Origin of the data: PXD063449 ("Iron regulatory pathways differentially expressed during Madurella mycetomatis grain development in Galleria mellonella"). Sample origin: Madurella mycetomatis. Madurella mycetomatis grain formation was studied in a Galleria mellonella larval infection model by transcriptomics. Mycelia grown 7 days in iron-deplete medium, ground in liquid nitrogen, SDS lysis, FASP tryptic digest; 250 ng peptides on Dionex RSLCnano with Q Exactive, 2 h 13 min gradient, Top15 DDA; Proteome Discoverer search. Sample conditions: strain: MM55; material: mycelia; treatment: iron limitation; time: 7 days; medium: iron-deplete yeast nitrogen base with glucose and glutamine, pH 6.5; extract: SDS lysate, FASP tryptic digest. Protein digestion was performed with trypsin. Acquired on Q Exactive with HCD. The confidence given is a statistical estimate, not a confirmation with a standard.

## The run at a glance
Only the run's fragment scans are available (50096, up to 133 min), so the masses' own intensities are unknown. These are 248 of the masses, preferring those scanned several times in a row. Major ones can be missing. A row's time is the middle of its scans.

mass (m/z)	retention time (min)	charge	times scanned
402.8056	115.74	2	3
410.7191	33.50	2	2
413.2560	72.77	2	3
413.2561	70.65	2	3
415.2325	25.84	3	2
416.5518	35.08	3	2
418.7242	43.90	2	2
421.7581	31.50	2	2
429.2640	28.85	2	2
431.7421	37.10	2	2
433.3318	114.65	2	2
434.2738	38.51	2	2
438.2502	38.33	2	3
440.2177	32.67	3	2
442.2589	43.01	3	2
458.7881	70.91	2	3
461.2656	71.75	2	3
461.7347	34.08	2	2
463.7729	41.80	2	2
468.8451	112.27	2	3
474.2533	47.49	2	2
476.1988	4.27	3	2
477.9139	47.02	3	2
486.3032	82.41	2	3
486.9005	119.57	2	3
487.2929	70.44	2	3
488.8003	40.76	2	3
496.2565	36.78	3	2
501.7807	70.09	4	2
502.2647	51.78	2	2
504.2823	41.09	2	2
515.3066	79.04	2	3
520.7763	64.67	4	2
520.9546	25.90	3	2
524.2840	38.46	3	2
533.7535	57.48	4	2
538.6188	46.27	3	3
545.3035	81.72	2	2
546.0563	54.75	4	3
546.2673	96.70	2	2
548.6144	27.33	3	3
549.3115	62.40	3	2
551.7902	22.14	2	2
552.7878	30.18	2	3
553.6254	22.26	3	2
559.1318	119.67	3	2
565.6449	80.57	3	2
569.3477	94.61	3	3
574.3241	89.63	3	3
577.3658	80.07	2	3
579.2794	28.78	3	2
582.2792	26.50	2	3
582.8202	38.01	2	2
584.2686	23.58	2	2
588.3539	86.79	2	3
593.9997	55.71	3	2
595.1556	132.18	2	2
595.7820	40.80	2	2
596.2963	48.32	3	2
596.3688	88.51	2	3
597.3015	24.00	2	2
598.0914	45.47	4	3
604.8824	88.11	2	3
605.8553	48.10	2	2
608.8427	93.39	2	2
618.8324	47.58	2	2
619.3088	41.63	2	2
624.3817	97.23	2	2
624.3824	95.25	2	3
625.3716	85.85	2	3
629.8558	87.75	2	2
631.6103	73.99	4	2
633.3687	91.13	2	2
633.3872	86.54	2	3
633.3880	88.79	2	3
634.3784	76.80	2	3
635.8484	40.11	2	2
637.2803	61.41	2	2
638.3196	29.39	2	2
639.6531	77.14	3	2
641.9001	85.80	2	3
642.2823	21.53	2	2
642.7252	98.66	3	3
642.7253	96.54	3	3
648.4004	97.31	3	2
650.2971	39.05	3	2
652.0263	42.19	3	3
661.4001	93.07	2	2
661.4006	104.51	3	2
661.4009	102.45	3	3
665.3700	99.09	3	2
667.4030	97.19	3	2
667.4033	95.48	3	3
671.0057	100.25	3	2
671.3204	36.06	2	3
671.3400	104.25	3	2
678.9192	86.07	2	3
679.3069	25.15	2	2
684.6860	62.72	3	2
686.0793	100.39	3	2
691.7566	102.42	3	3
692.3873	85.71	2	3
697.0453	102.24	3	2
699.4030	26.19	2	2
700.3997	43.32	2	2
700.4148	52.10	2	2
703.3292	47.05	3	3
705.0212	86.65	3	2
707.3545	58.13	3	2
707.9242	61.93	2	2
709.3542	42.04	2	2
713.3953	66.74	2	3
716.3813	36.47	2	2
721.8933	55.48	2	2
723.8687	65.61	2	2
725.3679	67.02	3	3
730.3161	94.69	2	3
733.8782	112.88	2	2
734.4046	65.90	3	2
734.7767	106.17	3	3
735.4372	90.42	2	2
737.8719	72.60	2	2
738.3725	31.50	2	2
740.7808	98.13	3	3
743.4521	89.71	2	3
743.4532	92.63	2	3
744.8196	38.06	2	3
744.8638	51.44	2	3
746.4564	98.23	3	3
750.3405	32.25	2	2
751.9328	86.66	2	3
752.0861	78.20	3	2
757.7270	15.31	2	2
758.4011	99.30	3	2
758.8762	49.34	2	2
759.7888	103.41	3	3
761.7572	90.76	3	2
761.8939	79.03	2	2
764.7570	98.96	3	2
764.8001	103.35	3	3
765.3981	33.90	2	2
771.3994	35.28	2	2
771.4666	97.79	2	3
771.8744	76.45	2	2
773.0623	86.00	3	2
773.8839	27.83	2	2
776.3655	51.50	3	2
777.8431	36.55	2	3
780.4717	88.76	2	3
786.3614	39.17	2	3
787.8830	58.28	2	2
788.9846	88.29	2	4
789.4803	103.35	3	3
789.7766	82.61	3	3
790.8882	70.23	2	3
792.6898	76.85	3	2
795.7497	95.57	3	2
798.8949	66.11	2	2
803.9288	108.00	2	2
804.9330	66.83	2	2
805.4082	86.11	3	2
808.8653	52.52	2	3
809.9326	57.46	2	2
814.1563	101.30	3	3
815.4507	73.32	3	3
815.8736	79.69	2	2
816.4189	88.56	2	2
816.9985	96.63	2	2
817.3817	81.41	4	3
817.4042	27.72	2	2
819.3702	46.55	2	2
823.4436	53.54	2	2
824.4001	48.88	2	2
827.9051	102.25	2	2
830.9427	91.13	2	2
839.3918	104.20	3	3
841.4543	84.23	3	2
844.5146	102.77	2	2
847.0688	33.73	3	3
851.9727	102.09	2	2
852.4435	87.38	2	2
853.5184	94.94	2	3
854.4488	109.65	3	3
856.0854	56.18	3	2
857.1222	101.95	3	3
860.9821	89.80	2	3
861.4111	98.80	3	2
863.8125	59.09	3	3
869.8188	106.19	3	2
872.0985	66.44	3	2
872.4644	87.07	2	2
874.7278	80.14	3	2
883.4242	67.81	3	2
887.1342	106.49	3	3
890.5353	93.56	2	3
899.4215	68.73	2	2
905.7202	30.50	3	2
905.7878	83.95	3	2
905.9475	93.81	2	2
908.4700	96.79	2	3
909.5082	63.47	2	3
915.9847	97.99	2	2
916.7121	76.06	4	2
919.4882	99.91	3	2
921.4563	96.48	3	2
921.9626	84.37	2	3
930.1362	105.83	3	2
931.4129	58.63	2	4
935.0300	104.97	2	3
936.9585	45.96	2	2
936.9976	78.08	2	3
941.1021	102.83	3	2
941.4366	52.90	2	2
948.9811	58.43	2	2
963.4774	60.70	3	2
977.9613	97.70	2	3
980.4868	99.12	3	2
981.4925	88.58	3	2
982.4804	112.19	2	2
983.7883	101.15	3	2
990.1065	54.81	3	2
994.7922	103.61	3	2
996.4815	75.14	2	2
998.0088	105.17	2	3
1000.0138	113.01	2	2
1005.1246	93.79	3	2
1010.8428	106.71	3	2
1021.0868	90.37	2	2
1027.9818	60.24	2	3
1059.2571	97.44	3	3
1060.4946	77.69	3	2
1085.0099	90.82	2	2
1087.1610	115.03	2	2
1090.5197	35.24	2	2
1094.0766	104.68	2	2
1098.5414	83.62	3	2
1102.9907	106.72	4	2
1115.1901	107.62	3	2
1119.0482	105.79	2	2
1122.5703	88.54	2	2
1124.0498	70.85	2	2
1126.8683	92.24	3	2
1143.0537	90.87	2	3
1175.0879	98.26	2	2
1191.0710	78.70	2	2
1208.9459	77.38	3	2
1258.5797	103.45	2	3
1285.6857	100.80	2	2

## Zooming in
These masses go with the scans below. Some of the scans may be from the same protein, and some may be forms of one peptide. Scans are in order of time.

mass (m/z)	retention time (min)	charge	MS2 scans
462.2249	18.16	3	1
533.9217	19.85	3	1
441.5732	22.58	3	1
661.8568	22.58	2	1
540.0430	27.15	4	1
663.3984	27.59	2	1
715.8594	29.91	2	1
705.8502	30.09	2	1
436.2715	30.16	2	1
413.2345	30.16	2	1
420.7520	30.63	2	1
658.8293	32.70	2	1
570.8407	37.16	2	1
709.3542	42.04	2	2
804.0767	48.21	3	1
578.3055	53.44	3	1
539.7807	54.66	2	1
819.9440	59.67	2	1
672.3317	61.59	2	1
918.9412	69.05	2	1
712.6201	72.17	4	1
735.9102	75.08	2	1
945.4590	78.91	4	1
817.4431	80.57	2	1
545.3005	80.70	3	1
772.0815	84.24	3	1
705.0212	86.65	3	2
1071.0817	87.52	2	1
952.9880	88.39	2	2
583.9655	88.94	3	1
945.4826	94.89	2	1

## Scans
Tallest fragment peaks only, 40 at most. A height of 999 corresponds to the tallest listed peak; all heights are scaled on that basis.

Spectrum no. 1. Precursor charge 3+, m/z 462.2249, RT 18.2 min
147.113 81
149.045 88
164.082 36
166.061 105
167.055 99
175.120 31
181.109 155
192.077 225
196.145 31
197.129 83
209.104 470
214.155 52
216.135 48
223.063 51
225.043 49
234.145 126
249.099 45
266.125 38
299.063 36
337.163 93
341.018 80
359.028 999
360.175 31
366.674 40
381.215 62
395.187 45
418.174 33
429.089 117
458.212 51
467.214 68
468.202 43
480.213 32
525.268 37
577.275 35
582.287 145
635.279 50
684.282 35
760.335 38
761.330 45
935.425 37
Matches:
1. AHQLSEHGGSFSK - 99%
Fragment assignments:
147.113 81 y1
149.045 88 ?
164.082 36 ?
166.061 105 ?
167.055 99 ?
175.120 31 ?
181.109 155 a2
192.077 225 ?
196.145 31 ?
197.129 83 ?
209.104 470 b2
214.155 52 ?
216.135 48 y2-H2O
223.063 51 ?
225.043 49 ?
234.145 126 y2
249.099 45 ?
266.125 38 ?
299.063 36 ?
337.163 93 b3
341.018 80 ?
359.028 999 ?
360.175 31 y7^2
366.674 40 ?
381.215 62 y3
395.187 45 ?
418.174 33 ?
429.089 117 ?
458.212 51 ?
467.214 68 ?
468.202 43 ?
480.213 32 ?
525.268 37 y5
577.275 35 ?
582.287 145 y6
635.279 50 ?
684.282 35 ?
760.335 38 ?
761.330 45 ?
935.425 37 y9

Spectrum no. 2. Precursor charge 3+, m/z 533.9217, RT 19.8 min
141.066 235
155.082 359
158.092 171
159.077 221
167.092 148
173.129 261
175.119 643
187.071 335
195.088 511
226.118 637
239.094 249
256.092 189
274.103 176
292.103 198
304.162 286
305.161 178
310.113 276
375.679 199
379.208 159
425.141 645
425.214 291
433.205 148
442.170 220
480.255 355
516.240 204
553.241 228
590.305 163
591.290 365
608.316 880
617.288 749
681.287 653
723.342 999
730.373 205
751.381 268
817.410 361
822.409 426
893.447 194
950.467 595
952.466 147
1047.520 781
Matches:
1. HGDDKPGAVDQTGFR - 99%
Fragment assignments:
141.066 235 internal-TG-H2O
155.082 359 internal-PG
158.092 171 y1-NH3
159.077 221 internal-TG
167.092 148 a2
173.129 261 ?
175.119 643 y1
187.071 335 ?
195.088 511 b2
226.118 637 internal-PGA
239.094 249 ?
256.092 189 ?
274.103 176 ?
292.103 198 b3-H2O
304.162 286 ?
305.161 178 y2-NH3
310.113 276 b3
375.679 199 ?
379.208 159 y3
425.141 645 b4
425.214 291 ?
433.205 148 ?
442.170 220 ?
480.255 355 y4
516.240 204 ?
553.241 228 b5
590.305 163 y5-H2O
591.290 365 y5-NH3
608.316 880 y5
617.288 749 ?
681.287 653 ?
723.342 999 y6
730.373 205 ?
751.381 268 ?
817.410 361 ?
822.409 426 y7
893.447 194 y8
950.467 595 y9
952.466 147 ?
1047.520 781 y10

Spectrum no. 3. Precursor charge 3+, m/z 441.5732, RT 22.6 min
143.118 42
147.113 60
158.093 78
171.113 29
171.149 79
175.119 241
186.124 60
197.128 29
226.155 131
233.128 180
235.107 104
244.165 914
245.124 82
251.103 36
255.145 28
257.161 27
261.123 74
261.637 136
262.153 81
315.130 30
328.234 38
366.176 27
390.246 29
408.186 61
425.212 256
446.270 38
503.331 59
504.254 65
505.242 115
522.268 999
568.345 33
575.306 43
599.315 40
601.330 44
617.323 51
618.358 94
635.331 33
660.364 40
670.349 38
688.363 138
Matches:
1. GKGISSSAIPYSR - 99%
Fragment assignments:
143.118 42 internal-GI-CO
147.113 60 ?
158.093 78 y1-NH3
171.113 29 internal-GI
171.149 79 ?
175.119 241 y1
186.124 60 b2
197.128 29 ?
226.155 131 ?
233.128 180 internal-PY-CO
235.107 104 ?
244.165 914 ?
245.124 82 y2-NH3
251.103 36 internal-YS
255.145 28 ?
257.161 27 ?
261.123 74 internal-PY
261.637 136 y4^2
262.153 81 y2
315.130 30 ?
328.234 38 ?
366.176 27 ?
390.246 29 ?
408.186 61 y3-NH3
425.212 256 y3
446.270 38 ?
503.331 59 ?
504.254 65 y4-H2O
505.242 115 y4-NH3
522.268 999 y4
568.345 33 ?
575.306 43 ?
599.315 40 b7-H2O
601.330 44 ?
617.323 51 b7
618.358 94 ?
635.331 33 ?
660.364 40 a8
670.349 38 b8-H2O
688.363 138 b8

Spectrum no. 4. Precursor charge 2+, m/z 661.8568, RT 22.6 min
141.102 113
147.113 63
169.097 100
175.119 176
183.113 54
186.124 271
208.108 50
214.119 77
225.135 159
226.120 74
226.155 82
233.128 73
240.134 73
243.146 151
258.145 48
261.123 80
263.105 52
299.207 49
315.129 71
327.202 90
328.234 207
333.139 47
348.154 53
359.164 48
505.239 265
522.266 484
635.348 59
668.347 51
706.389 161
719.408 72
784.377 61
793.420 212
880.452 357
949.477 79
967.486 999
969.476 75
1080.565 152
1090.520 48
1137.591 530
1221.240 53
Same neutral mass as scan 3, at another charge and at about the same time. The peaks in common include that scan's b2, y1 and y4.
Matches:
1. GKGISSSAIPYSR - 99%
Fragment assignments:
141.102 113 ?
147.113 63 ?
169.097 100 b2-NH3
175.119 176 y1
183.113 54 ?
186.124 271 b2
208.108 50 ?
214.119 77 ?
225.135 159 b3-H2O
226.120 74 b3-NH3
226.155 82 ?
233.128 73 internal-PY-CO
240.134 73 internal-GIS-H2O
243.146 151 b3
258.145 48 internal-GIS
261.123 80 internal-PY
263.105 52 ?
299.207 49 internal-KGI
315.129 71 ?
327.202 90 ?
328.234 207 ?
333.139 47 internal-SSSA
348.154 53 internal-PYS
359.164 48 ?
505.239 265 y4-NH3
522.266 484 y4
635.348 59 y5
668.347 51 ?
706.389 161 y6
719.408 72 ?
784.377 61 ?
793.420 212 y7
880.452 357 y8
949.477 79 y9-H2O
967.486 999 y9
969.476 75 ?
1080.565 152 y10
1090.520 48 ?
1137.591 530 y11
1221.240 53 ?

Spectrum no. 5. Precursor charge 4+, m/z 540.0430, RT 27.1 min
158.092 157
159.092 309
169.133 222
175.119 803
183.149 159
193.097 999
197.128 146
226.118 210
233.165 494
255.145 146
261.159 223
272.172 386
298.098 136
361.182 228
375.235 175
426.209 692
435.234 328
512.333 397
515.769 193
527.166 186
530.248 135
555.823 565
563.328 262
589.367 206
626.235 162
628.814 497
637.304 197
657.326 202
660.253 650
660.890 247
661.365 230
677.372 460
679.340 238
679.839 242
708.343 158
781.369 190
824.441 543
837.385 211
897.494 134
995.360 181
Matches:
1. RGPDPNAEPLPVSSAQPLRR - 90%
Fragment assignments:
158.092 157 y1-NH3
159.092 309 ?
169.133 222 ?
175.119 803 y1
183.149 159 ?
193.097 999 ?
197.128 146 ?
226.118 210 ?
233.165 494 ?
255.145 146 ?
261.159 223 ?
272.172 386 ?
298.098 136 ?
361.182 228 ?
375.235 175 ?
426.209 692 b4
435.234 328 ?
512.333 397 ?
515.769 193 ?
527.166 186 ?
530.248 135 ?
555.823 565 y10^2
563.328 262 ?
589.367 206 ?
626.235 162 ?
628.814 497 ?
637.304 197 b6
657.326 202 b13-NH3^2
660.253 650 ?
660.890 247 y12^2
661.365 230 ?
677.372 460 ?
679.340 238 ?
679.839 242 ?
708.343 158 b7
781.369 190 ?
824.441 543 ?
837.385 211 b8
897.494 134 y8-NH3
995.360 181 ?

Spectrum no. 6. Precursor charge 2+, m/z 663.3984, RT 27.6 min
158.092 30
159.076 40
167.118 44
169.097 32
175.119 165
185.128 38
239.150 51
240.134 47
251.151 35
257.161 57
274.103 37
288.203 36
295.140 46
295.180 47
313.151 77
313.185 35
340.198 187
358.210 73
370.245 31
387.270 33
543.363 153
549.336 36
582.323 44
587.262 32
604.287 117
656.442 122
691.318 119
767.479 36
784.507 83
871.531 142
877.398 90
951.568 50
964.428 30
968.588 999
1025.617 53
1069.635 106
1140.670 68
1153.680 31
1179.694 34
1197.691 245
Matches:
1. KGATPSQIGVVLR - 99%
Fragment assignments:
158.092 30 y1-NH3
159.076 40 ?
167.118 44 ?
169.097 32 b2-NH3
175.119 165 y1
185.128 38 ?
239.150 51 b3-H2O
240.134 47 b3-NH3
251.151 35 ?
257.161 57 b3
274.103 37 ?
288.203 36 y2
295.140 46 internal-PSQ-H2O
295.180 47 ?
313.151 77 internal-PSQ
313.185 35 ?
340.198 187 b4-H2O
358.210 73 b4
370.245 31 y3-NH3
387.270 33 y3
543.363 153 y5
549.336 36 ?
582.323 44 internal-PSQIGV
587.262 32 ?
604.287 117 ?
656.442 122 y6
691.318 119 ?
767.479 36 y7-NH3
784.507 83 y7
871.531 142 y8
877.398 90 ?
951.568 50 y9-NH3
964.428 30 ?
968.588 999 y9
1025.617 53 ?
1069.635 106 y10
1140.670 68 y11
1153.680 31 ?
1179.694 34 y12-H2O
1197.691 245 y12

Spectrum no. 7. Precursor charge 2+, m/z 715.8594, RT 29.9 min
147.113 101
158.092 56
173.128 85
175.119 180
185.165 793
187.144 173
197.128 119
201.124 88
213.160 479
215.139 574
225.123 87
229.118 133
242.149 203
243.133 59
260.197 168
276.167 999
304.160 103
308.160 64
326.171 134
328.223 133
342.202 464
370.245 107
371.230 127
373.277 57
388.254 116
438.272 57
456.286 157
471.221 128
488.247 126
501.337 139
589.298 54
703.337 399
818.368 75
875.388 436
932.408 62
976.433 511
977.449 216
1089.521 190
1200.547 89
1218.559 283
Matches:
1. LVELTGDNTPDTR - 99%
Fragment assignments:
147.113 101 ?
158.092 56 y1-NH3
173.128 85 ?
175.119 180 y1
185.165 793 a2
187.144 173 internal-LT-CO
197.128 119 internal-LT-H2O
201.124 88 internal-VE-CO
213.160 479 b2
215.139 574 internal-LT
225.123 87 internal-EL-H2O
229.118 133 internal-VE
242.149 203 ?
243.133 59 internal-EL
260.197 168 ?
276.167 999 y2
304.160 103 ?
308.160 64 ?
326.171 134 ?
328.223 133 ?
342.202 464 b3
370.245 107 ?
371.230 127 ?
373.277 57 ?
388.254 116 ?
438.272 57 ?
456.286 157 ?
471.221 128 y4-NH3
488.247 126 y4
501.337 139 ?
589.298 54 y5
703.337 399 y6
818.368 75 y7
875.388 436 y8
932.408 62 ?
976.433 511 y9
977.449 216 ?
1089.521 190 y10
1200.547 89 y11-H2O
1218.559 283 y11

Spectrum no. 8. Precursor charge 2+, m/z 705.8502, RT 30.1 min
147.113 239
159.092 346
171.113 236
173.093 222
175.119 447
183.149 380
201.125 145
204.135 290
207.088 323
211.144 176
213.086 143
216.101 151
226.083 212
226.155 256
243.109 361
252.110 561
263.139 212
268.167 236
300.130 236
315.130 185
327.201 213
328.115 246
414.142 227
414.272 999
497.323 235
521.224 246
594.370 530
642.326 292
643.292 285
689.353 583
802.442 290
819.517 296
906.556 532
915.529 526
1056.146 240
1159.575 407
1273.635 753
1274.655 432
Matches:
1. HNEDLINAELSR - 99%
Fragment assignments:
147.113 239 ?
159.092 346 ?
171.113 236 ?
173.093 222 ?
175.119 447 y1
183.149 380 ?
201.125 145 ?
204.135 290 ?
207.088 323 ?
211.144 176 ?
213.086 143 ?
216.101 151 ?
226.083 212 ?
226.155 256 ?
243.109 361 ?
252.110 561 b2
263.139 212 ?
268.167 236 ?
300.130 236 ?
315.130 185 internal-NAE
327.201 213 ?
328.115 246 ?
414.142 227 ?
414.272 999 ?
497.323 235 ?
521.224 246 ?
594.370 530 ?
642.326 292 ?
643.292 285 ?
689.353 583 y6
802.442 290 y7
819.517 296 ?
906.556 532 ?
915.529 526 y8
1056.146 240 ?
1159.575 407 y10
1273.635 753 y11
1274.655 432 ?

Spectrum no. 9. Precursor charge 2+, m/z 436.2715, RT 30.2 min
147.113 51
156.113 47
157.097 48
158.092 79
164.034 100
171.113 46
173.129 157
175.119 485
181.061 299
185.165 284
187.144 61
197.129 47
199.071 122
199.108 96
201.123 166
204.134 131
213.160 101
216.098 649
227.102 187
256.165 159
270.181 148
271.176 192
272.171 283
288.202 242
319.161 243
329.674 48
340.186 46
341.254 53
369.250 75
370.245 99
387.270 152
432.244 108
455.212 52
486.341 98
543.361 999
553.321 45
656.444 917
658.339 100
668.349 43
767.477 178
Against scan 6, the neutral mass is about 454.25 Da lighter. Recurring here: that scan's y1, y2, y3, y5 and y6.
Matches:
1. SQIGVVLR - 99%
Fragment assignments:
147.113 51 ?
156.113 47 ?
157.097 48 internal-GV
158.092 79 y1-NH3
164.034 100 ?
171.113 46 internal-IG
173.129 157 ?
175.119 485 y1
181.061 299 ?
185.165 284 internal-VL-CO
187.144 61 ?
197.129 47 ?
199.071 122 b2-NH3
199.108 96 ?
201.123 166 ?
204.134 131 ?
213.160 101 internal-VL
216.098 649 b2
227.102 187 ?
256.165 159 internal-GVV
270.181 148 internal-IGV
271.176 192 y2-NH3
272.171 283 ?
288.202 242 y2
319.161 243 ?
329.674 48 ?
340.186 46 ?
341.254 53 ?
369.250 75 internal-IGVV
370.245 99 y3-NH3
387.270 152 y3
432.244 108 ?
455.212 52 ?
486.341 98 y4
543.361 999 y5
553.321 45 ?
656.444 917 y6
658.339 100 ?
668.349 43 ?
767.477 178 y7-NH3

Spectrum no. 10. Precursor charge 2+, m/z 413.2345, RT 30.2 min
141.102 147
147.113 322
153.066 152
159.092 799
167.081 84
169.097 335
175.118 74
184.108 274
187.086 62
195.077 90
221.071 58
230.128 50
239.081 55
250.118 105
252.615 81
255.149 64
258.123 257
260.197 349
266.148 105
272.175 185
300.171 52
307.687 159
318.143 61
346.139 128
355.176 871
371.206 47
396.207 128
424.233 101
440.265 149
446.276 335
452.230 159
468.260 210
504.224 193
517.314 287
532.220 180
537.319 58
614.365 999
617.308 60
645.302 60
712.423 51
Matches:
1. NPPAWLK - 99%
Fragment assignments:
141.102 147 internal-PA-CO
147.113 322 y1
153.066 152 ?
159.092 799 immonium W
167.081 84 ?
169.097 335 internal-PA
175.118 74 ?
184.108 274 a2
187.086 62 ?
195.077 90 b2-NH3
221.071 58 ?
230.128 50 internal-AW-CO
239.081 55 ?
250.118 105 ?
252.615 81 ?
255.149 64 ?
258.123 257 internal-AW
260.197 349 y2
266.148 105 internal-PPA
272.175 185 internal-WL-CO
300.171 52 internal-WL
307.687 159 y5^2
318.143 61 ?
346.139 128 ?
355.176 871 internal-PAW
371.206 47 internal-AWL
396.207 128 ?
424.233 101 ?
440.265 149 ?
446.276 335 y3
452.230 159 internal-PPAW
468.260 210 internal-PAWL
504.224 193 ?
517.314 287 y4
532.220 180 ?
537.319 58 ?
614.365 999 y5
617.308 60 ?
645.302 60 ?
712.423 51 ?

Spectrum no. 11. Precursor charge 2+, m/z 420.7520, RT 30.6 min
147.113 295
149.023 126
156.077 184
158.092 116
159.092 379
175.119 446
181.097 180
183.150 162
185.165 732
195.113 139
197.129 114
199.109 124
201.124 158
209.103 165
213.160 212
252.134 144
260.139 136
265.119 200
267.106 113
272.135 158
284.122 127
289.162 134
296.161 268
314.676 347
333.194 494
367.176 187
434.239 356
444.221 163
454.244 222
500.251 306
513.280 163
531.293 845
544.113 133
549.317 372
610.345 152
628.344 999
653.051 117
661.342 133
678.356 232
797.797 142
Matches:
1. VLPPTWK - 98%
Fragment assignments:
147.113 295 y1
149.023 126 ?
156.077 184 ?
158.092 116 ?
159.092 379 immonium W
175.119 446 ?
181.097 180 internal-PT-H2O
183.150 162 ?
185.165 732 a2
195.113 139 internal-PP
197.129 114 ?
199.109 124 internal-PT
201.124 158 ?
209.103 165 ?
213.160 212 b2
252.134 144 ?
260.139 136 ?
265.119 200 ?
267.106 113 ?
272.135 158 ?
284.122 127 ?
289.162 134 ?
296.161 268 internal-PPT
314.676 347 y5^2
333.194 494 y2
367.176 187 ?
434.239 356 y3
444.221 163 ?
454.244 222 ?
500.251 306 ?
513.280 163 y4-H2O
531.293 845 y4
544.113 133 ?
549.317 372 ?
610.345 152 ?
628.344 999 y5
653.051 117 ?
661.342 133 ?
678.356 232 ?
797.797 142 ?

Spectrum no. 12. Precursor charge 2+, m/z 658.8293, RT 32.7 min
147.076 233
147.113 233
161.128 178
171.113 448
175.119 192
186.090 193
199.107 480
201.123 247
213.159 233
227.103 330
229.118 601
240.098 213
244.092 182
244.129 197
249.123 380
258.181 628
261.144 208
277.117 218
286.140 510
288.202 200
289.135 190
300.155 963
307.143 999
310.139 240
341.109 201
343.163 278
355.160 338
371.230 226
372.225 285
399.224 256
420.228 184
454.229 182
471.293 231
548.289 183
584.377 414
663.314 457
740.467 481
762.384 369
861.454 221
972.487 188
Matches:
1. TPEQVVDQIC(cam)K - 99%
Fragment assignments:
147.076 233 ?
147.113 233 y1
161.128 178 ?
171.113 448 a2
175.119 192 ?
186.090 193 ?
199.107 480 b2
201.123 247 ?
213.159 233 ?
227.103 330 ?
229.118 601 ?
240.098 213 ?
244.092 182 ?
244.129 197 ?
249.123 380 ?
258.181 628 ?
261.144 208 ?
277.117 218 ?
286.140 510 ?
288.202 200 ?
289.135 190 y2-H2O
300.155 963 a3
307.143 999 y2
310.139 240 b3-H2O
341.109 201 ?
343.163 278 internal-VDQ
355.160 338 internal-PEQ
371.230 226 ?
372.225 285 ?
399.224 256 ?
420.228 184 y3
454.229 182 internal-PEQV
471.293 231 ?
548.289 183 y4
584.377 414 ?
663.314 457 y5
740.467 481 ?
762.384 369 y6
861.454 221 y7
972.487 188 y8-NH3

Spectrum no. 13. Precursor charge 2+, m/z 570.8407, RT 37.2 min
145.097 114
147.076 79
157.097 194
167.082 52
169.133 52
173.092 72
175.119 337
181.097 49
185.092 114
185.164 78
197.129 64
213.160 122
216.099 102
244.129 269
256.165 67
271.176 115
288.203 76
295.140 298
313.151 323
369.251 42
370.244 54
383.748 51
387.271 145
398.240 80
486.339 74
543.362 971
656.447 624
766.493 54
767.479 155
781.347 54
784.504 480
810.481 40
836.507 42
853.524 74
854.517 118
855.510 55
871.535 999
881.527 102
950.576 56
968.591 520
Compared with scan 6, this peptide measures about 185.12 Da lighter. The peaks in common include scan 6's y1, y2, y3, y5, y6, y7, y8 and y9. Moved by the same mass: scan 6's b4 to 173.092 (b2 here).
Matches:
1. ATPSQIGVVLR - 99%
Fragment assignments:
145.097 114 a2
147.076 79 ?
157.097 194 internal-GV
167.082 52 internal-PS-H2O
169.133 52 ?
173.092 72 b2
175.119 337 y1
181.097 49 ?
185.092 114 internal-PS
185.164 78 internal-VL-CO
197.129 64 ?
213.160 122 internal-VL
216.099 102 internal-SQ
244.129 269 ?
256.165 67 internal-GVV
271.176 115 y2-NH3
288.203 76 y2
295.140 298 internal-PSQ-H2O
313.151 323 internal-PSQ
369.251 42 internal-IGVV
370.244 54 y3-NH3
383.748 51 ?
387.271 145 y3
398.240 80 internal-QIGV
486.339 74 y4
543.362 971 y5
656.447 624 y6
766.493 54 ?
767.479 155 y7-NH3
781.347 54 ?
784.504 480 y7
810.481 40 ?
836.507 42 ?
853.524 74 y8-H2O
854.517 118 ?
855.510 55 ?
871.535 999 y8
881.527 102 ?
950.576 56 y9-H2O
968.591 520 y9

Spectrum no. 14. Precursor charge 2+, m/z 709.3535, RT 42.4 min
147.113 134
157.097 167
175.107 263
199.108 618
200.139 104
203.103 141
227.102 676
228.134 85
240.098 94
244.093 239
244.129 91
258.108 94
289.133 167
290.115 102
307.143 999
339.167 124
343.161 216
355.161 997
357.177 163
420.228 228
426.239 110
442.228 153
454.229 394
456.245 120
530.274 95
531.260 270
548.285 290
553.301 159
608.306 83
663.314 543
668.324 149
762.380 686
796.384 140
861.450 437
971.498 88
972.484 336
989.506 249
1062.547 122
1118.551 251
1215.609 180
Compared with scan 12, the neutral mass is about 101.05 Da heavier. The peaks in common include that scan's y1, y2, y3, y4, y5, y6 and y7.
Matches:
1. TTPEQVVDQIC(cam)K - 99%
Fragment assignments:
147.113 134 y1
157.097 167 ?
175.107 263 a2
199.108 618 internal-TP
200.139 104 internal-QV-CO
203.103 141 b2
227.102 676 internal-PE
228.134 85 internal-QV
240.098 94 internal-EQ-H2O
244.093 239 internal-DQ
244.129 91 ?
258.108 94 internal-EQ
289.133 167 y2-H2O
290.115 102 y2-NH3
307.143 999 y2
339.167 124 internal-EQV-H2O
343.161 216 internal-VDQ
355.161 997 internal-PEQ
357.177 163 internal-EQV
420.228 228 y3
426.239 110 ?
442.228 153 internal-QVVD
454.229 394 internal-PEQV
456.245 120 internal-EQVV
530.274 95 y4-H2O
531.260 270 y4-NH3
548.285 290 y4
553.301 159 internal-PEQVV
608.306 83 y10^2
663.314 543 y5
668.324 149 internal-PEQVVD
762.380 686 y6
796.384 140 ?
861.450 437 y7
971.498 88 y8-H2O
972.484 336 y8-NH3
989.506 249 y8
1062.547 122 ?
1118.551 251 y9
1215.609 180 y10

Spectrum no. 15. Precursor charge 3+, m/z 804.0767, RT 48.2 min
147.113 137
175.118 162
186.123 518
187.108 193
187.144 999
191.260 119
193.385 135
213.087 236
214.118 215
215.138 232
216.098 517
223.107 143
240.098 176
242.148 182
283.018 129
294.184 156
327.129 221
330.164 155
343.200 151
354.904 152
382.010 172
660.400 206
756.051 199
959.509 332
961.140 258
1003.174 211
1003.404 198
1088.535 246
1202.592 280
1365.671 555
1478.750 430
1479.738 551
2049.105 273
Matches:
1. TLQQSQMIIYNESTEELRPK isolated at M+2 - 90%
Fragment assignments:
147.113 137 y1
175.118 162 ?
186.123 518 ?
187.108 193 ?
187.144 999 a2
191.260 119 ?
193.385 135 ?
213.087 236 ?
214.118 215 ?
215.138 232 b2
216.098 517 ?
223.107 143 ?
240.098 176 ?
242.148 182 ?
283.018 129 ?
294.184 156 ?
327.129 221 ?
330.164 155 ?
343.200 151 b3
354.904 152 ?
382.010 172 ?
660.400 206 ?
756.051 199 ?
959.509 332 y8
961.140 258 ?
1003.174 211 ?
1003.404 198 ?
1088.535 246 y18-H2O^2
1202.592 280 y10
1365.671 555 y11
1478.750 430 y12
1479.738 551 ?
2049.105 273 ?

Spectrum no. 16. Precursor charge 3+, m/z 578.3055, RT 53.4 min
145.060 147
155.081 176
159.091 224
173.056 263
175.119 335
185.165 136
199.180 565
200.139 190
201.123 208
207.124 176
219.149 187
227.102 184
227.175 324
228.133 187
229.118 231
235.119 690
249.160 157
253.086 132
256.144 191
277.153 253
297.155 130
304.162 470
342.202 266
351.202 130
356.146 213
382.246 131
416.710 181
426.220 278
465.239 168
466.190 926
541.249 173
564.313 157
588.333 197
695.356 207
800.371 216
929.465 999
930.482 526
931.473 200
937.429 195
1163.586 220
Matches:
1. LLIIDEVHMLHDER - 90%
Fragment assignments:
145.060 147 ?
155.081 176 ?
159.091 224 ?
173.056 263 ?
175.119 335 y1
185.165 136 ?
199.180 565 a2
200.139 190 ?
201.123 208 ?
207.124 176 ?
219.149 187 ?
227.102 184 ?
227.175 324 b2
228.133 187 ?
229.118 231 ?
235.119 690 ?
249.160 157 ?
253.086 132 ?
256.144 191 ?
277.153 253 ?
297.155 130 ?
304.162 470 y2
342.202 266 ?
351.202 130 ?
356.146 213 ?
382.246 131 ?
416.710 181 ?
426.220 278 ?
465.239 168 ?
466.190 926 ?
541.249 173 ?
564.313 157 ?
588.333 197 ?
695.356 207 ?
800.371 216 y6
929.465 999 ?
930.482 526 ?
931.473 200 ?
937.429 195 y7
1163.586 220 ?

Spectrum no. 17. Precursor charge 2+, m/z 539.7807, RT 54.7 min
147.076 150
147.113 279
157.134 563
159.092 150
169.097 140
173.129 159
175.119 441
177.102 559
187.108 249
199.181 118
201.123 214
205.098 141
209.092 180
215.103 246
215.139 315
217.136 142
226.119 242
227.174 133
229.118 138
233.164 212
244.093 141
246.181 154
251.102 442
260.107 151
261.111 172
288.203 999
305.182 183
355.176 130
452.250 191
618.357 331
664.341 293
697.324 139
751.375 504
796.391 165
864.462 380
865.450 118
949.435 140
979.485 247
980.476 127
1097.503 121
Matches:
1. VDLSNFDLR - 99%
Fragment assignments:
147.076 150 ?
147.113 279 ?
157.134 563 ?
159.092 150 ?
169.097 140 ?
173.129 159 ?
175.119 441 y1
177.102 559 ?
187.108 249 a2
199.181 118 ?
201.123 214 ?
205.098 141 ?
209.092 180 ?
215.103 246 b2
215.139 315 ?
217.136 142 ?
226.119 242 ?
227.174 133 ?
229.118 138 ?
233.164 212 ?
244.093 141 ?
246.181 154 ?
251.102 442 ?
260.107 151 ?
261.111 172 ?
288.203 999 y2
305.182 183 ?
355.176 130 ?
452.250 191 ?
618.357 331 ?
664.341 293 y5
697.324 139 ?
751.375 504 y6
796.391 165 ?
864.462 380 y7
865.450 118 ?
949.435 140 ?
979.485 247 y8
980.476 127 ?
1097.503 121 ?

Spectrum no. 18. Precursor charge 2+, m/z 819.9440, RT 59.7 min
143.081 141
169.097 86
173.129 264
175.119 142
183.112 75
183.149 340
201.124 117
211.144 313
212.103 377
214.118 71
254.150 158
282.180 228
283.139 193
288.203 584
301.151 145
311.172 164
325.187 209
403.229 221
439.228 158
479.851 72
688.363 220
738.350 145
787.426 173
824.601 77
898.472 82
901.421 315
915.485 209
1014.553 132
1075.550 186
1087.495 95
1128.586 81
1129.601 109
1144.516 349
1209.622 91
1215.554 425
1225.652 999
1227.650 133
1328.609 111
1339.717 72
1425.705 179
Matches:
1. AAASLPNVQVAVDDLR - 99%
Fragment assignments:
143.081 141 b2
169.097 86 ?
173.129 264 internal-SL-CO
175.119 142 y1
183.112 75 internal-SL-H2O
183.149 340 internal-LP-CO
201.124 117 internal-SL
211.144 313 internal-LP
212.103 377 internal-PN
214.118 71 b3
254.150 158 ?
282.180 228 ?
283.139 193 b4-H2O
288.203 584 y2
301.151 145 b4
311.172 164 internal-PNV
325.187 209 internal-LPN
403.229 221 y3
439.228 158 internal-PNVQ
479.851 72 ?
688.363 220 y6
738.350 145 ?
787.426 173 y7
824.601 77 ?
898.472 82 y8-NH3
901.421 315 ?
915.485 209 y8
1014.553 132 y9
1075.550 186 ?
1087.495 95 ?
1128.586 81 y10
1129.601 109 ?
1144.516 349 ?
1209.622 91 ?
1215.554 425 ?
1225.652 999 y11
1227.650 133 ?
1328.609 111 ?
1339.717 72 ?
1425.705 179 ?

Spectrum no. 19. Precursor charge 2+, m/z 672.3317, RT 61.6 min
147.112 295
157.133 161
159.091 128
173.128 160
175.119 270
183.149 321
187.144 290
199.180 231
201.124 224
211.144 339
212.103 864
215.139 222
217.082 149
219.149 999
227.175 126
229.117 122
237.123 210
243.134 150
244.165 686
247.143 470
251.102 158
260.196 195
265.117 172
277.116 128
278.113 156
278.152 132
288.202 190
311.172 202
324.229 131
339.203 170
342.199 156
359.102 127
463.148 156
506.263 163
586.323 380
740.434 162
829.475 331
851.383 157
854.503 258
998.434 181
Matches:
1. FVVFESEMDLK - 99%
Fragment assignments:
147.112 295 y1
157.133 161 ?
159.091 128 ?
173.128 160 ?
175.119 270 ?
183.149 321 ?
187.144 290 ?
199.180 231 ?
201.124 224 ?
211.144 339 ?
212.103 864 ?
215.139 222 ?
217.082 149 ?
219.149 999 a2
227.175 126 ?
229.117 122 ?
237.123 210 ?
243.134 150 ?
244.165 686 ?
247.143 470 b2
251.102 158 ?
260.196 195 y2
265.117 172 ?
277.116 128 ?
278.113 156 ?
278.152 132 ?
288.202 190 ?
311.172 202 ?
324.229 131 ?
339.203 170 ?
342.199 156 ?
359.102 127 ?
463.148 156 internal-SEMD
506.263 163 y4
586.323 380 ?
740.434 162 ?
829.475 331 ?
851.383 157 y7
854.503 258 ?
998.434 181 ?

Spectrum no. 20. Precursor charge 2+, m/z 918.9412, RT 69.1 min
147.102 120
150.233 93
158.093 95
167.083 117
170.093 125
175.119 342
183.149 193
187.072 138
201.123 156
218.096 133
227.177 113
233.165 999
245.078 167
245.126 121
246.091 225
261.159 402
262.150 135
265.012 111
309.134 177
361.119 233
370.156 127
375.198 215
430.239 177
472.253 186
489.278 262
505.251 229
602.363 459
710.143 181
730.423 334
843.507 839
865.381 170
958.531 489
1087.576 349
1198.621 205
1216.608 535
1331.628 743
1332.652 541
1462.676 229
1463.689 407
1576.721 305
Matches:
1. FLNMDEEDLQLNLSR - 99%
Fragment assignments:
147.102 120 ?
150.233 93 ?
158.093 95 y1-NH3
167.083 117 ?
170.093 125 ?
175.119 342 y1
183.149 193 ?
187.072 138 ?
201.123 156 internal-LS
218.096 133 internal-NM-CO
227.177 113 ?
233.165 999 a2
245.078 167 internal-DE
245.126 121 y2-NH3
246.091 225 internal-NM
261.159 402 b2
262.150 135 y2
265.012 111 ?
309.134 177 ?
361.119 233 internal-NMD
370.156 127 ?
375.198 215 b3
430.239 177 ?
472.253 186 y4-NH3
489.278 262 y4
505.251 229 ?
602.363 459 y5
710.143 181 ?
730.423 334 y6
843.507 839 y7
865.381 170 ?
958.531 489 y8
1087.576 349 y9
1198.621 205 y10-H2O
1216.608 535 y10
1331.628 743 y11
1332.652 541 ?
1462.676 229 b12
1463.689 407 ?
1576.721 305 y13

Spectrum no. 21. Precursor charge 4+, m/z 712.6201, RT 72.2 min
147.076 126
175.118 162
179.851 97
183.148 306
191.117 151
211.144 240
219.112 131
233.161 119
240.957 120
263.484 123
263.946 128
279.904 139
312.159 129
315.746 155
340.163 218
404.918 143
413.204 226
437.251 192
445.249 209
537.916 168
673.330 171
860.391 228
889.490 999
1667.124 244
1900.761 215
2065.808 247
Matches:
1. LHDDHELNFTIPLSDPLPNQIYVR isolated at M+1 - 60%
2. another sequence or form - 40%
Fragment assignments:
147.076 126 ?
175.118 162 y1
179.851 97 ?
183.148 306 ?
191.117 151 ?
211.144 240 ?
219.112 131 ?
233.161 119 ?
240.957 120 ?
263.484 123 ?
263.946 128 ?
279.904 139 ?
312.159 129 ?
315.746 155 ?
340.163 218 internal-PNQ
404.918 143 ?
413.204 226 internal-PLSD
437.251 192 y3
445.249 209 y7^2
537.916 168 ?
673.330 171 ?
860.391 228 b7
889.490 999 y7
1667.124 244 ?
1900.761 215 ?
2065.808 247 ?

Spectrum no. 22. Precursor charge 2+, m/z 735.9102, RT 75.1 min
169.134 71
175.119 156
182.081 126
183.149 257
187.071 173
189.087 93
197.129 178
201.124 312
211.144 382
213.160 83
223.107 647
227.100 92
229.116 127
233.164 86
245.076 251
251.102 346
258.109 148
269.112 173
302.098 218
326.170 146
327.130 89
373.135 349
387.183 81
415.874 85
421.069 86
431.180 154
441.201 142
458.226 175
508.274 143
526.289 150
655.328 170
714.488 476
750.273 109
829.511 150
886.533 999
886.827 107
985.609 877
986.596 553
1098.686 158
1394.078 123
Matches:
1. AGEDIVGDTVLLLR - 99%
Fragment assignments:
169.134 71 ?
175.119 156 y1
182.081 126 ?
183.149 257 ?
187.071 173 ?
189.087 93 ?
197.129 178 ?
201.124 312 ?
211.144 382 ?
213.160 83 ?
223.107 647 ?
227.100 92 ?
229.116 127 ?
233.164 86 ?
245.076 251 ?
251.102 346 ?
258.109 148 b3
269.112 173 ?
302.098 218 internal-GED
326.170 146 ?
327.130 89 ?
373.135 349 b4
387.183 81 ?
415.874 85 ?
421.069 86 ?
431.180 154 ?
441.201 142 ?
458.226 175 ?
508.274 143 ?
526.289 150 ?
655.328 170 ?
714.488 476 y6
750.273 109 ?
829.511 150 y7
886.533 999 y8
886.827 107 ?
985.609 877 y9
986.596 553 ?
1098.686 158 y10
1394.078 123 ?

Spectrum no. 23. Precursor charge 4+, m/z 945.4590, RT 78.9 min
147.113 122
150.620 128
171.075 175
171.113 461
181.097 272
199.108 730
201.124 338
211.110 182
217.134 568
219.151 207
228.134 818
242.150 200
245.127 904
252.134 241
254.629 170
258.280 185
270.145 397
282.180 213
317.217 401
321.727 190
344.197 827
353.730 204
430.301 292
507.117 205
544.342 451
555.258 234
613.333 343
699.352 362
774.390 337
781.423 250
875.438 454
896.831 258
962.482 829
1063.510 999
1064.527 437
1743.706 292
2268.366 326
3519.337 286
Matches:
1. TPAPFVIFTDDGEKRFDDYAVTDITSTDDNIGIK isolated at M+2 - 90%
Fragment assignments:
147.113 122 y1
150.620 128 ?
171.075 175 ?
171.113 461 a2
181.097 272 b2-H2O
199.108 730 b2
201.124 338 internal-VT
211.110 182 ?
217.134 568 internal-PF-CO
219.151 207 ?
228.134 818 internal-NI
242.150 200 a3
245.127 904 internal-PF
252.134 241 b3-H2O
254.629 170 ?
258.280 185 ?
270.145 397 b3
282.180 213 ?
317.217 401 y3
321.727 190 ?
344.197 827 internal-PFV
353.730 204 ?
430.301 292 y4
507.117 205 ?
544.342 451 y5
555.258 234 ?
613.333 343 b6
699.352 362 ?
774.390 337 y7
781.423 250 ?
875.438 454 y8
896.831 258 ?
962.482 829 y9
1063.510 999 y10
1064.527 437 ?
1743.706 292 ?
2268.366 326 ?
3519.337 286 ?

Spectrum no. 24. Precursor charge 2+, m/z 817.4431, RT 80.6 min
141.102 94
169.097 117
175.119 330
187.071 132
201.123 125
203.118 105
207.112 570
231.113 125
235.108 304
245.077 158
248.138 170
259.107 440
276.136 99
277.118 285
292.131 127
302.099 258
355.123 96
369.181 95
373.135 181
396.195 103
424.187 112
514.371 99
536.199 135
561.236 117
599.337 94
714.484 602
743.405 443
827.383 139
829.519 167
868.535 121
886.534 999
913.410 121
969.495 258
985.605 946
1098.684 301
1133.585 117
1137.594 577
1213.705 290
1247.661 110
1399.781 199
Compared with scan 22, this peptide measures about 163.07 Da heavier. Recurring here: scan 22's y1, y6, y7, y8, y9 and y10. Moved by the same mass: scan 22's b4 to 536.199 (b5 here).
Matches:
1. YAGEDIVGDTVLLLR - 99%
Fragment assignments:
141.102 94 ?
169.097 117 ?
175.119 330 y1
187.071 132 internal-GE
201.123 125 internal-TV
203.118 105 ?
207.112 570 a2
231.113 125 ?
235.108 304 b2
245.077 158 internal-ED
248.138 170 ?
259.107 440 ?
276.136 99 ?
277.118 285 ?
292.131 127 b3
302.099 258 internal-GED
355.123 96 ?
369.181 95 ?
373.135 181 internal-AGED
396.195 103 ?
424.187 112 ?
514.371 99 y4
536.199 135 b5
561.236 117 ?
599.337 94 ?
714.484 602 y6
743.405 443 ?
827.383 139 ?
829.519 167 y7
868.535 121 y8-H2O
886.534 999 y8
913.410 121 ?
969.495 258 ?
985.605 946 y9
1098.684 301 y10
1133.585 117 ?
1137.594 577 ?
1213.705 290 y11
1247.661 110 ?
1399.781 199 y13

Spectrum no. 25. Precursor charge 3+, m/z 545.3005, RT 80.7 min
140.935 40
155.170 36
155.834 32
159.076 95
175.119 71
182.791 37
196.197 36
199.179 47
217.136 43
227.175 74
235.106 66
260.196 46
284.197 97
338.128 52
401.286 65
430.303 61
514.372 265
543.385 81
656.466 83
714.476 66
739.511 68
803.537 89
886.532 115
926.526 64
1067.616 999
The same neutral mass as scan 24, at another charge and at about the same time. Recurring here: scan 24's b2, y1, y4, y6 and y8.
Matches:
1. YAGEDIVGDTVLLLR - 90%
Fragment assignments:
140.935 40 ?
155.170 36 ?
155.834 32 ?
159.076 95 ?
175.119 71 y1
182.791 37 ?
196.197 36 ?
199.179 47 ?
217.136 43 ?
227.175 74 ?
235.106 66 b2
260.196 46 ?
284.197 97 ?
338.128 52 ?
401.286 65 y3
430.303 61 ?
514.372 265 y4
543.385 81 ?
656.466 83 ?
714.476 66 y6
739.511 68 ?
803.537 89 ?
886.532 115 y8
926.526 64 ?
1067.616 999 ?

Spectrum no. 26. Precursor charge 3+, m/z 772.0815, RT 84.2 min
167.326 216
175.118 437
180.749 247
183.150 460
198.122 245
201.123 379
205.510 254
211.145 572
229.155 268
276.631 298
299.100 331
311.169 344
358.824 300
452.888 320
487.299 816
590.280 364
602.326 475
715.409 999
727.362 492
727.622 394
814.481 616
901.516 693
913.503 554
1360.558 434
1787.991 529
Matches:
1. LPLPITDYVGDQTSVLDQAIR - 90%
Fragment assignments:
167.326 216 ?
175.118 437 y1
180.749 247 ?
183.150 460 a2
198.122 245 ?
201.123 379 ?
205.510 254 ?
211.145 572 b2
229.155 268 ?
276.631 298 ?
299.100 331 ?
311.169 344 ?
358.824 300 ?
452.888 320 ?
487.299 816 y4
590.280 364 internal-PITDY
602.326 475 y5
715.409 999 y6
727.362 492 ?
727.622 394 ?
814.481 616 y7
901.516 693 y8
913.503 554 b8
1360.558 434 ?
1787.991 529 ?

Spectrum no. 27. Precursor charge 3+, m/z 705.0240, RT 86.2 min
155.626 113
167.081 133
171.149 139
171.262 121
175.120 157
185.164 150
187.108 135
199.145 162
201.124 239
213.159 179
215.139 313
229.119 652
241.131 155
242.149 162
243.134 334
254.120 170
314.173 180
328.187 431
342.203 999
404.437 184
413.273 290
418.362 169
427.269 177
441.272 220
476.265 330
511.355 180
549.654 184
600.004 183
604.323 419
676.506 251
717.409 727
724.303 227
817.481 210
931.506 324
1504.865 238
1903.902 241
Matches:
1. IEAYKDMDLTDVLQMLGR isolated at M+2 - 90%
Fragment assignments:
155.626 113 ?
167.081 133 ?
171.149 139 ?
171.262 121 ?
175.120 157 y1
185.164 150 ?
187.108 135 ?
199.145 162 ?
201.124 239 ?
213.159 179 ?
215.139 313 a2
229.119 652 ?
241.131 155 ?
242.149 162 ?
243.134 334 b2
254.120 170 ?
314.173 180 b3
328.187 431 internal-DVL
342.203 999 ?
404.437 184 ?
413.273 290 ?
418.362 169 ?
427.269 177 ?
441.272 220 ?
476.265 330 y4
511.355 180 ?
549.654 184 ?
600.004 183 ?
604.323 419 y5
676.506 251 ?
717.409 727 y6
724.303 227 ?
817.481 210 ?
931.506 324 y8
1504.865 238 ?
1903.902 241 ?

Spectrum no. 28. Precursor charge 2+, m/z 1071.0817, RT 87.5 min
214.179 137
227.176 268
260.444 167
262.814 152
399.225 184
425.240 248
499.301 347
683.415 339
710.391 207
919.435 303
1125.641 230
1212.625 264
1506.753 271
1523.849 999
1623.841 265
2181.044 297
Matches:
1. LLENFPTLSIEAEIAPLNR isolated at M+1 - 45%
2. LLEN(deam)FPTLSIEAEIAPLNR - 40%
The extra dalton could be deamidation or an isotope peak.
Fragment assignments, taking the likeliest candidate:
214.179 137 ?
227.176 268 b2
260.444 167 ?
262.814 152 ?
399.225 184 internal-PTLS
425.240 248 ?
499.301 347 y4
683.415 339 y6
710.391 207 ?
919.435 303 ?
1125.641 230 y10
1212.625 264 ?
1506.753 271 ?
1523.849 999 y14
1623.841 265 ?
2181.044 297 ?

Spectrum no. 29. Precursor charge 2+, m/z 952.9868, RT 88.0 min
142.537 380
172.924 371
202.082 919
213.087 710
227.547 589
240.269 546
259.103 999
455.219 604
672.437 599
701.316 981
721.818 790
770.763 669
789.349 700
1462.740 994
Matches:
1. SNGLAPDIPEDLYM(ox)LIK - 60%
2. another sequence or form - 40%
Fragment assignments:
142.537 380 ?
172.924 371 ?
202.082 919 b2
213.087 710 ?
227.547 589 ?
240.269 546 ?
259.103 999 b3
455.219 604 ?
672.437 599 ?
701.316 981 ?
721.818 790 ?
770.763 669 ?
789.349 700 ?
1462.740 994 y12

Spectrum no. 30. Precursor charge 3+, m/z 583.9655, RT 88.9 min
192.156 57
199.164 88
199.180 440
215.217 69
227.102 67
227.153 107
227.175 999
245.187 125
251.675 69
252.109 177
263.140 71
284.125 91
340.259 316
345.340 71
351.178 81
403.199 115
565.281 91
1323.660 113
Matches: no confident match

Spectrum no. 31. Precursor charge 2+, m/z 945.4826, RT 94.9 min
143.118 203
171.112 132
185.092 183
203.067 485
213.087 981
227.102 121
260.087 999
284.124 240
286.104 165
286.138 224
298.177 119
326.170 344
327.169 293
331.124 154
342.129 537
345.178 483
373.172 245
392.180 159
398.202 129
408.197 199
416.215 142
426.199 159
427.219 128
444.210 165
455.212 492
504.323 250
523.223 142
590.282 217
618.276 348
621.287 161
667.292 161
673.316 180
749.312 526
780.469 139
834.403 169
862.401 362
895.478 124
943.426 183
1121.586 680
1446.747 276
Matches:
1. SN(deam)GLAPDIPEDLYMLIK - 95%
Fragment assignments:
143.118 203 ?
171.112 132 ?
185.092 183 ?
203.067 485 b2
213.087 981 ?
227.102 121 ?
260.087 999 b3
284.124 240 internal-APD
286.104 165 ?
286.138 224 internal-N(deam)GL
298.177 119 ?
326.170 344 internal-PDI
327.169 293 ?
331.124 154 ?
342.129 537 internal-PED
345.178 483 a4
373.172 245 b4
392.180 159 internal-DLY
398.202 129 ?
408.197 199 internal-LYM
416.215 142 a5
426.199 159 b5-H2O
427.219 128 ?
444.210 165 b5
455.212 492 internal-DIPE
504.323 250 y4
523.223 142 internal-DLYM
590.282 217 ?
618.276 348 internal-PEDLY
621.287 161 ?
667.292 161 internal-PDIPED
673.316 180 ?
749.312 526 internal-PEDLYM
780.469 139 y6
834.403 169 ?
862.401 362 ?
895.478 124 ?
943.426 183 ?
1121.586 680 y9
1446.747 276 y12

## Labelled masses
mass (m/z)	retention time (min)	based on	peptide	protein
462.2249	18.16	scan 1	AHQLSEHGGSFSK	RING-type E3 ubiquitin transferase (A0A175VTQ0)
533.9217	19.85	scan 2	HGDDKPGAVDQTGFR	RING-type E3 ubiquitin transferase (A0A175VTQ0)
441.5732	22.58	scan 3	GKGISSSAIPYSR	Small ribosomal subunit protein uS15 N-terminal domain-containing protein (A0A175W3M8)
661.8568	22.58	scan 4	GKGISSSAIPYSR	Small ribosomal subunit protein uS15 N-terminal domain-containing protein (A0A175W3M8)
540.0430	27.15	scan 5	RGPDPNAEPLPVSSAQPLRR	RING-type E3 ubiquitin transferase (A0A175VTQ0)
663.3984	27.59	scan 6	KGATPSQIGVVLR	Small ribosomal subunit protein uS15 N-terminal domain-containing protein (A0A175W3M8)
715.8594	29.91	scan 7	LVELTGDNTPDTR	Putative helicase mug81 (A0A175W858)
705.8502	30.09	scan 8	HNEDLINAELSR	Putative helicase mug81 (A0A175W858)
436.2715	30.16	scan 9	SQIGVVLR	Small ribosomal subunit protein uS15 N-terminal domain-containing protein (A0A175W3M8)
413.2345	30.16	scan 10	NPPAWLK	Small ribosomal subunit protein uS15 N-terminal domain-containing protein (A0A175W3M8)
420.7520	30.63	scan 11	VLPPTWK	Small ribosomal subunit protein uS15 N-terminal domain-containing protein (A0A175W3M8)
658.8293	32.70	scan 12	TPEQVVDQIC(cam)K	Small ribosomal subunit protein uS15 N-terminal domain-containing protein (A0A175W3M8)
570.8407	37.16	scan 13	ATPSQIGVVLR	Small ribosomal subunit protein uS15 N-terminal domain-containing protein (A0A175W3M8)
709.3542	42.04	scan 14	TTPEQVVDQIC(cam)K	Small ribosomal subunit protein uS15 N-terminal domain-containing protein (A0A175W3M8)
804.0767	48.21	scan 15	TLQQSQMIIYNESTEELRPK isolated at M+2	Putative helicase mug81 (A0A175W858)
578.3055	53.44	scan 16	LLIIDEVHMLHDER	Putative helicase mug81 (A0A175W858)
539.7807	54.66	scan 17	VDLSNFDLR	RING-type E3 ubiquitin transferase (A0A175VTQ0)
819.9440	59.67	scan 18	AAASLPNVQVAVDDLR	Putative helicase mug81 (A0A175W858)
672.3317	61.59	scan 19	FVVFESEMDLK	RING-type E3 ubiquitin transferase (A0A175VTQ0)
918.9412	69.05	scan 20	FLNMDEEDLQLNLSR	Putative helicase mug81 (A0A175W858)
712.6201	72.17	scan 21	LHDDHELNFTIPLSDPLPNQIYVR isolated at M+1 (uncertain)	Putative helicase mug81 (A0A175W858), if the peptide is right
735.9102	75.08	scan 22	AGEDIVGDTVLLLR	RING-type E3 ubiquitin transferase (A0A175VTQ0)
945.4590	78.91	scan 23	TPAPFVIFTDDGEKRFDDYAVTDITSTDDNIGIK isolated at M+2	RING-type E3 ubiquitin transferase (A0A175VTQ0)
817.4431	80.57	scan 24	YAGEDIVGDTVLLLR	RING-type E3 ubiquitin transferase (A0A175VTQ0)
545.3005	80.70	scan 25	YAGEDIVGDTVLLLR	RING-type E3 ubiquitin transferase (A0A175VTQ0)
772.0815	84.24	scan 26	LPLPITDYVGDQTSVLDQAIR	Putative helicase mug81 (A0A175W858)
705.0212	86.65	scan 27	IEAYKDMDLTDVLQMLGR isolated at M+2	Putative helicase mug81 (A0A175W858)
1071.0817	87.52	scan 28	LLENFPTLSIEAEIAPLNR isolated at M+1 (uncertain)	Putative helicase mug81 (A0A175W858)
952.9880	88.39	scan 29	SNGLAPDIPEDLYM(ox)LIK (uncertain)	Small ribosomal subunit protein uS15 N-terminal domain-containing protein (A0A175W3M8), if the peptide is right
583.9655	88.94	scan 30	unknown	-
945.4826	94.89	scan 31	SN(deam)GLAPDIPEDLYMLIK	Small ribosomal subunit protein uS15 N-terminal domain-containing protein (A0A175W3M8)

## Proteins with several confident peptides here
- Scans 1, 2, 5, 17, 19, 22, 23, 24 and 25: 8 peptides of RING-type E3 ubiquitin transferase (MMYC01_208945, A0A175VTQ0). These scans cover residues 145-193, 252-266, 336-359, 366-374 and 394-413 of its 810 residues.
- Scans 3, 4, 6, 9, 10, 11, 12, 13, 14 and 31: 9 peptides of Small ribosomal subunit protein uS15 N-terminal domain-containing protein (MMYC01_206488, A0A175W3M8). These scans cover residues 8-39, 43-55, 77-93 and 134-140 of its 151 residues. Scan 29 may belong here too.
- Scans 7, 8, 15, 16, 18, 20, 26, 27 and 28: 9 peptides of Putative helicase mug81 (MMYC01_204817, A0A175W858). These scans cover residues 425-438, 779-798, 996-1014, 1224-1236, 1409-1423, 1493-1510, 1690-1701, 1732-1752 and 1845-1860 of its 2009 residues. Scan 21 may belong here too.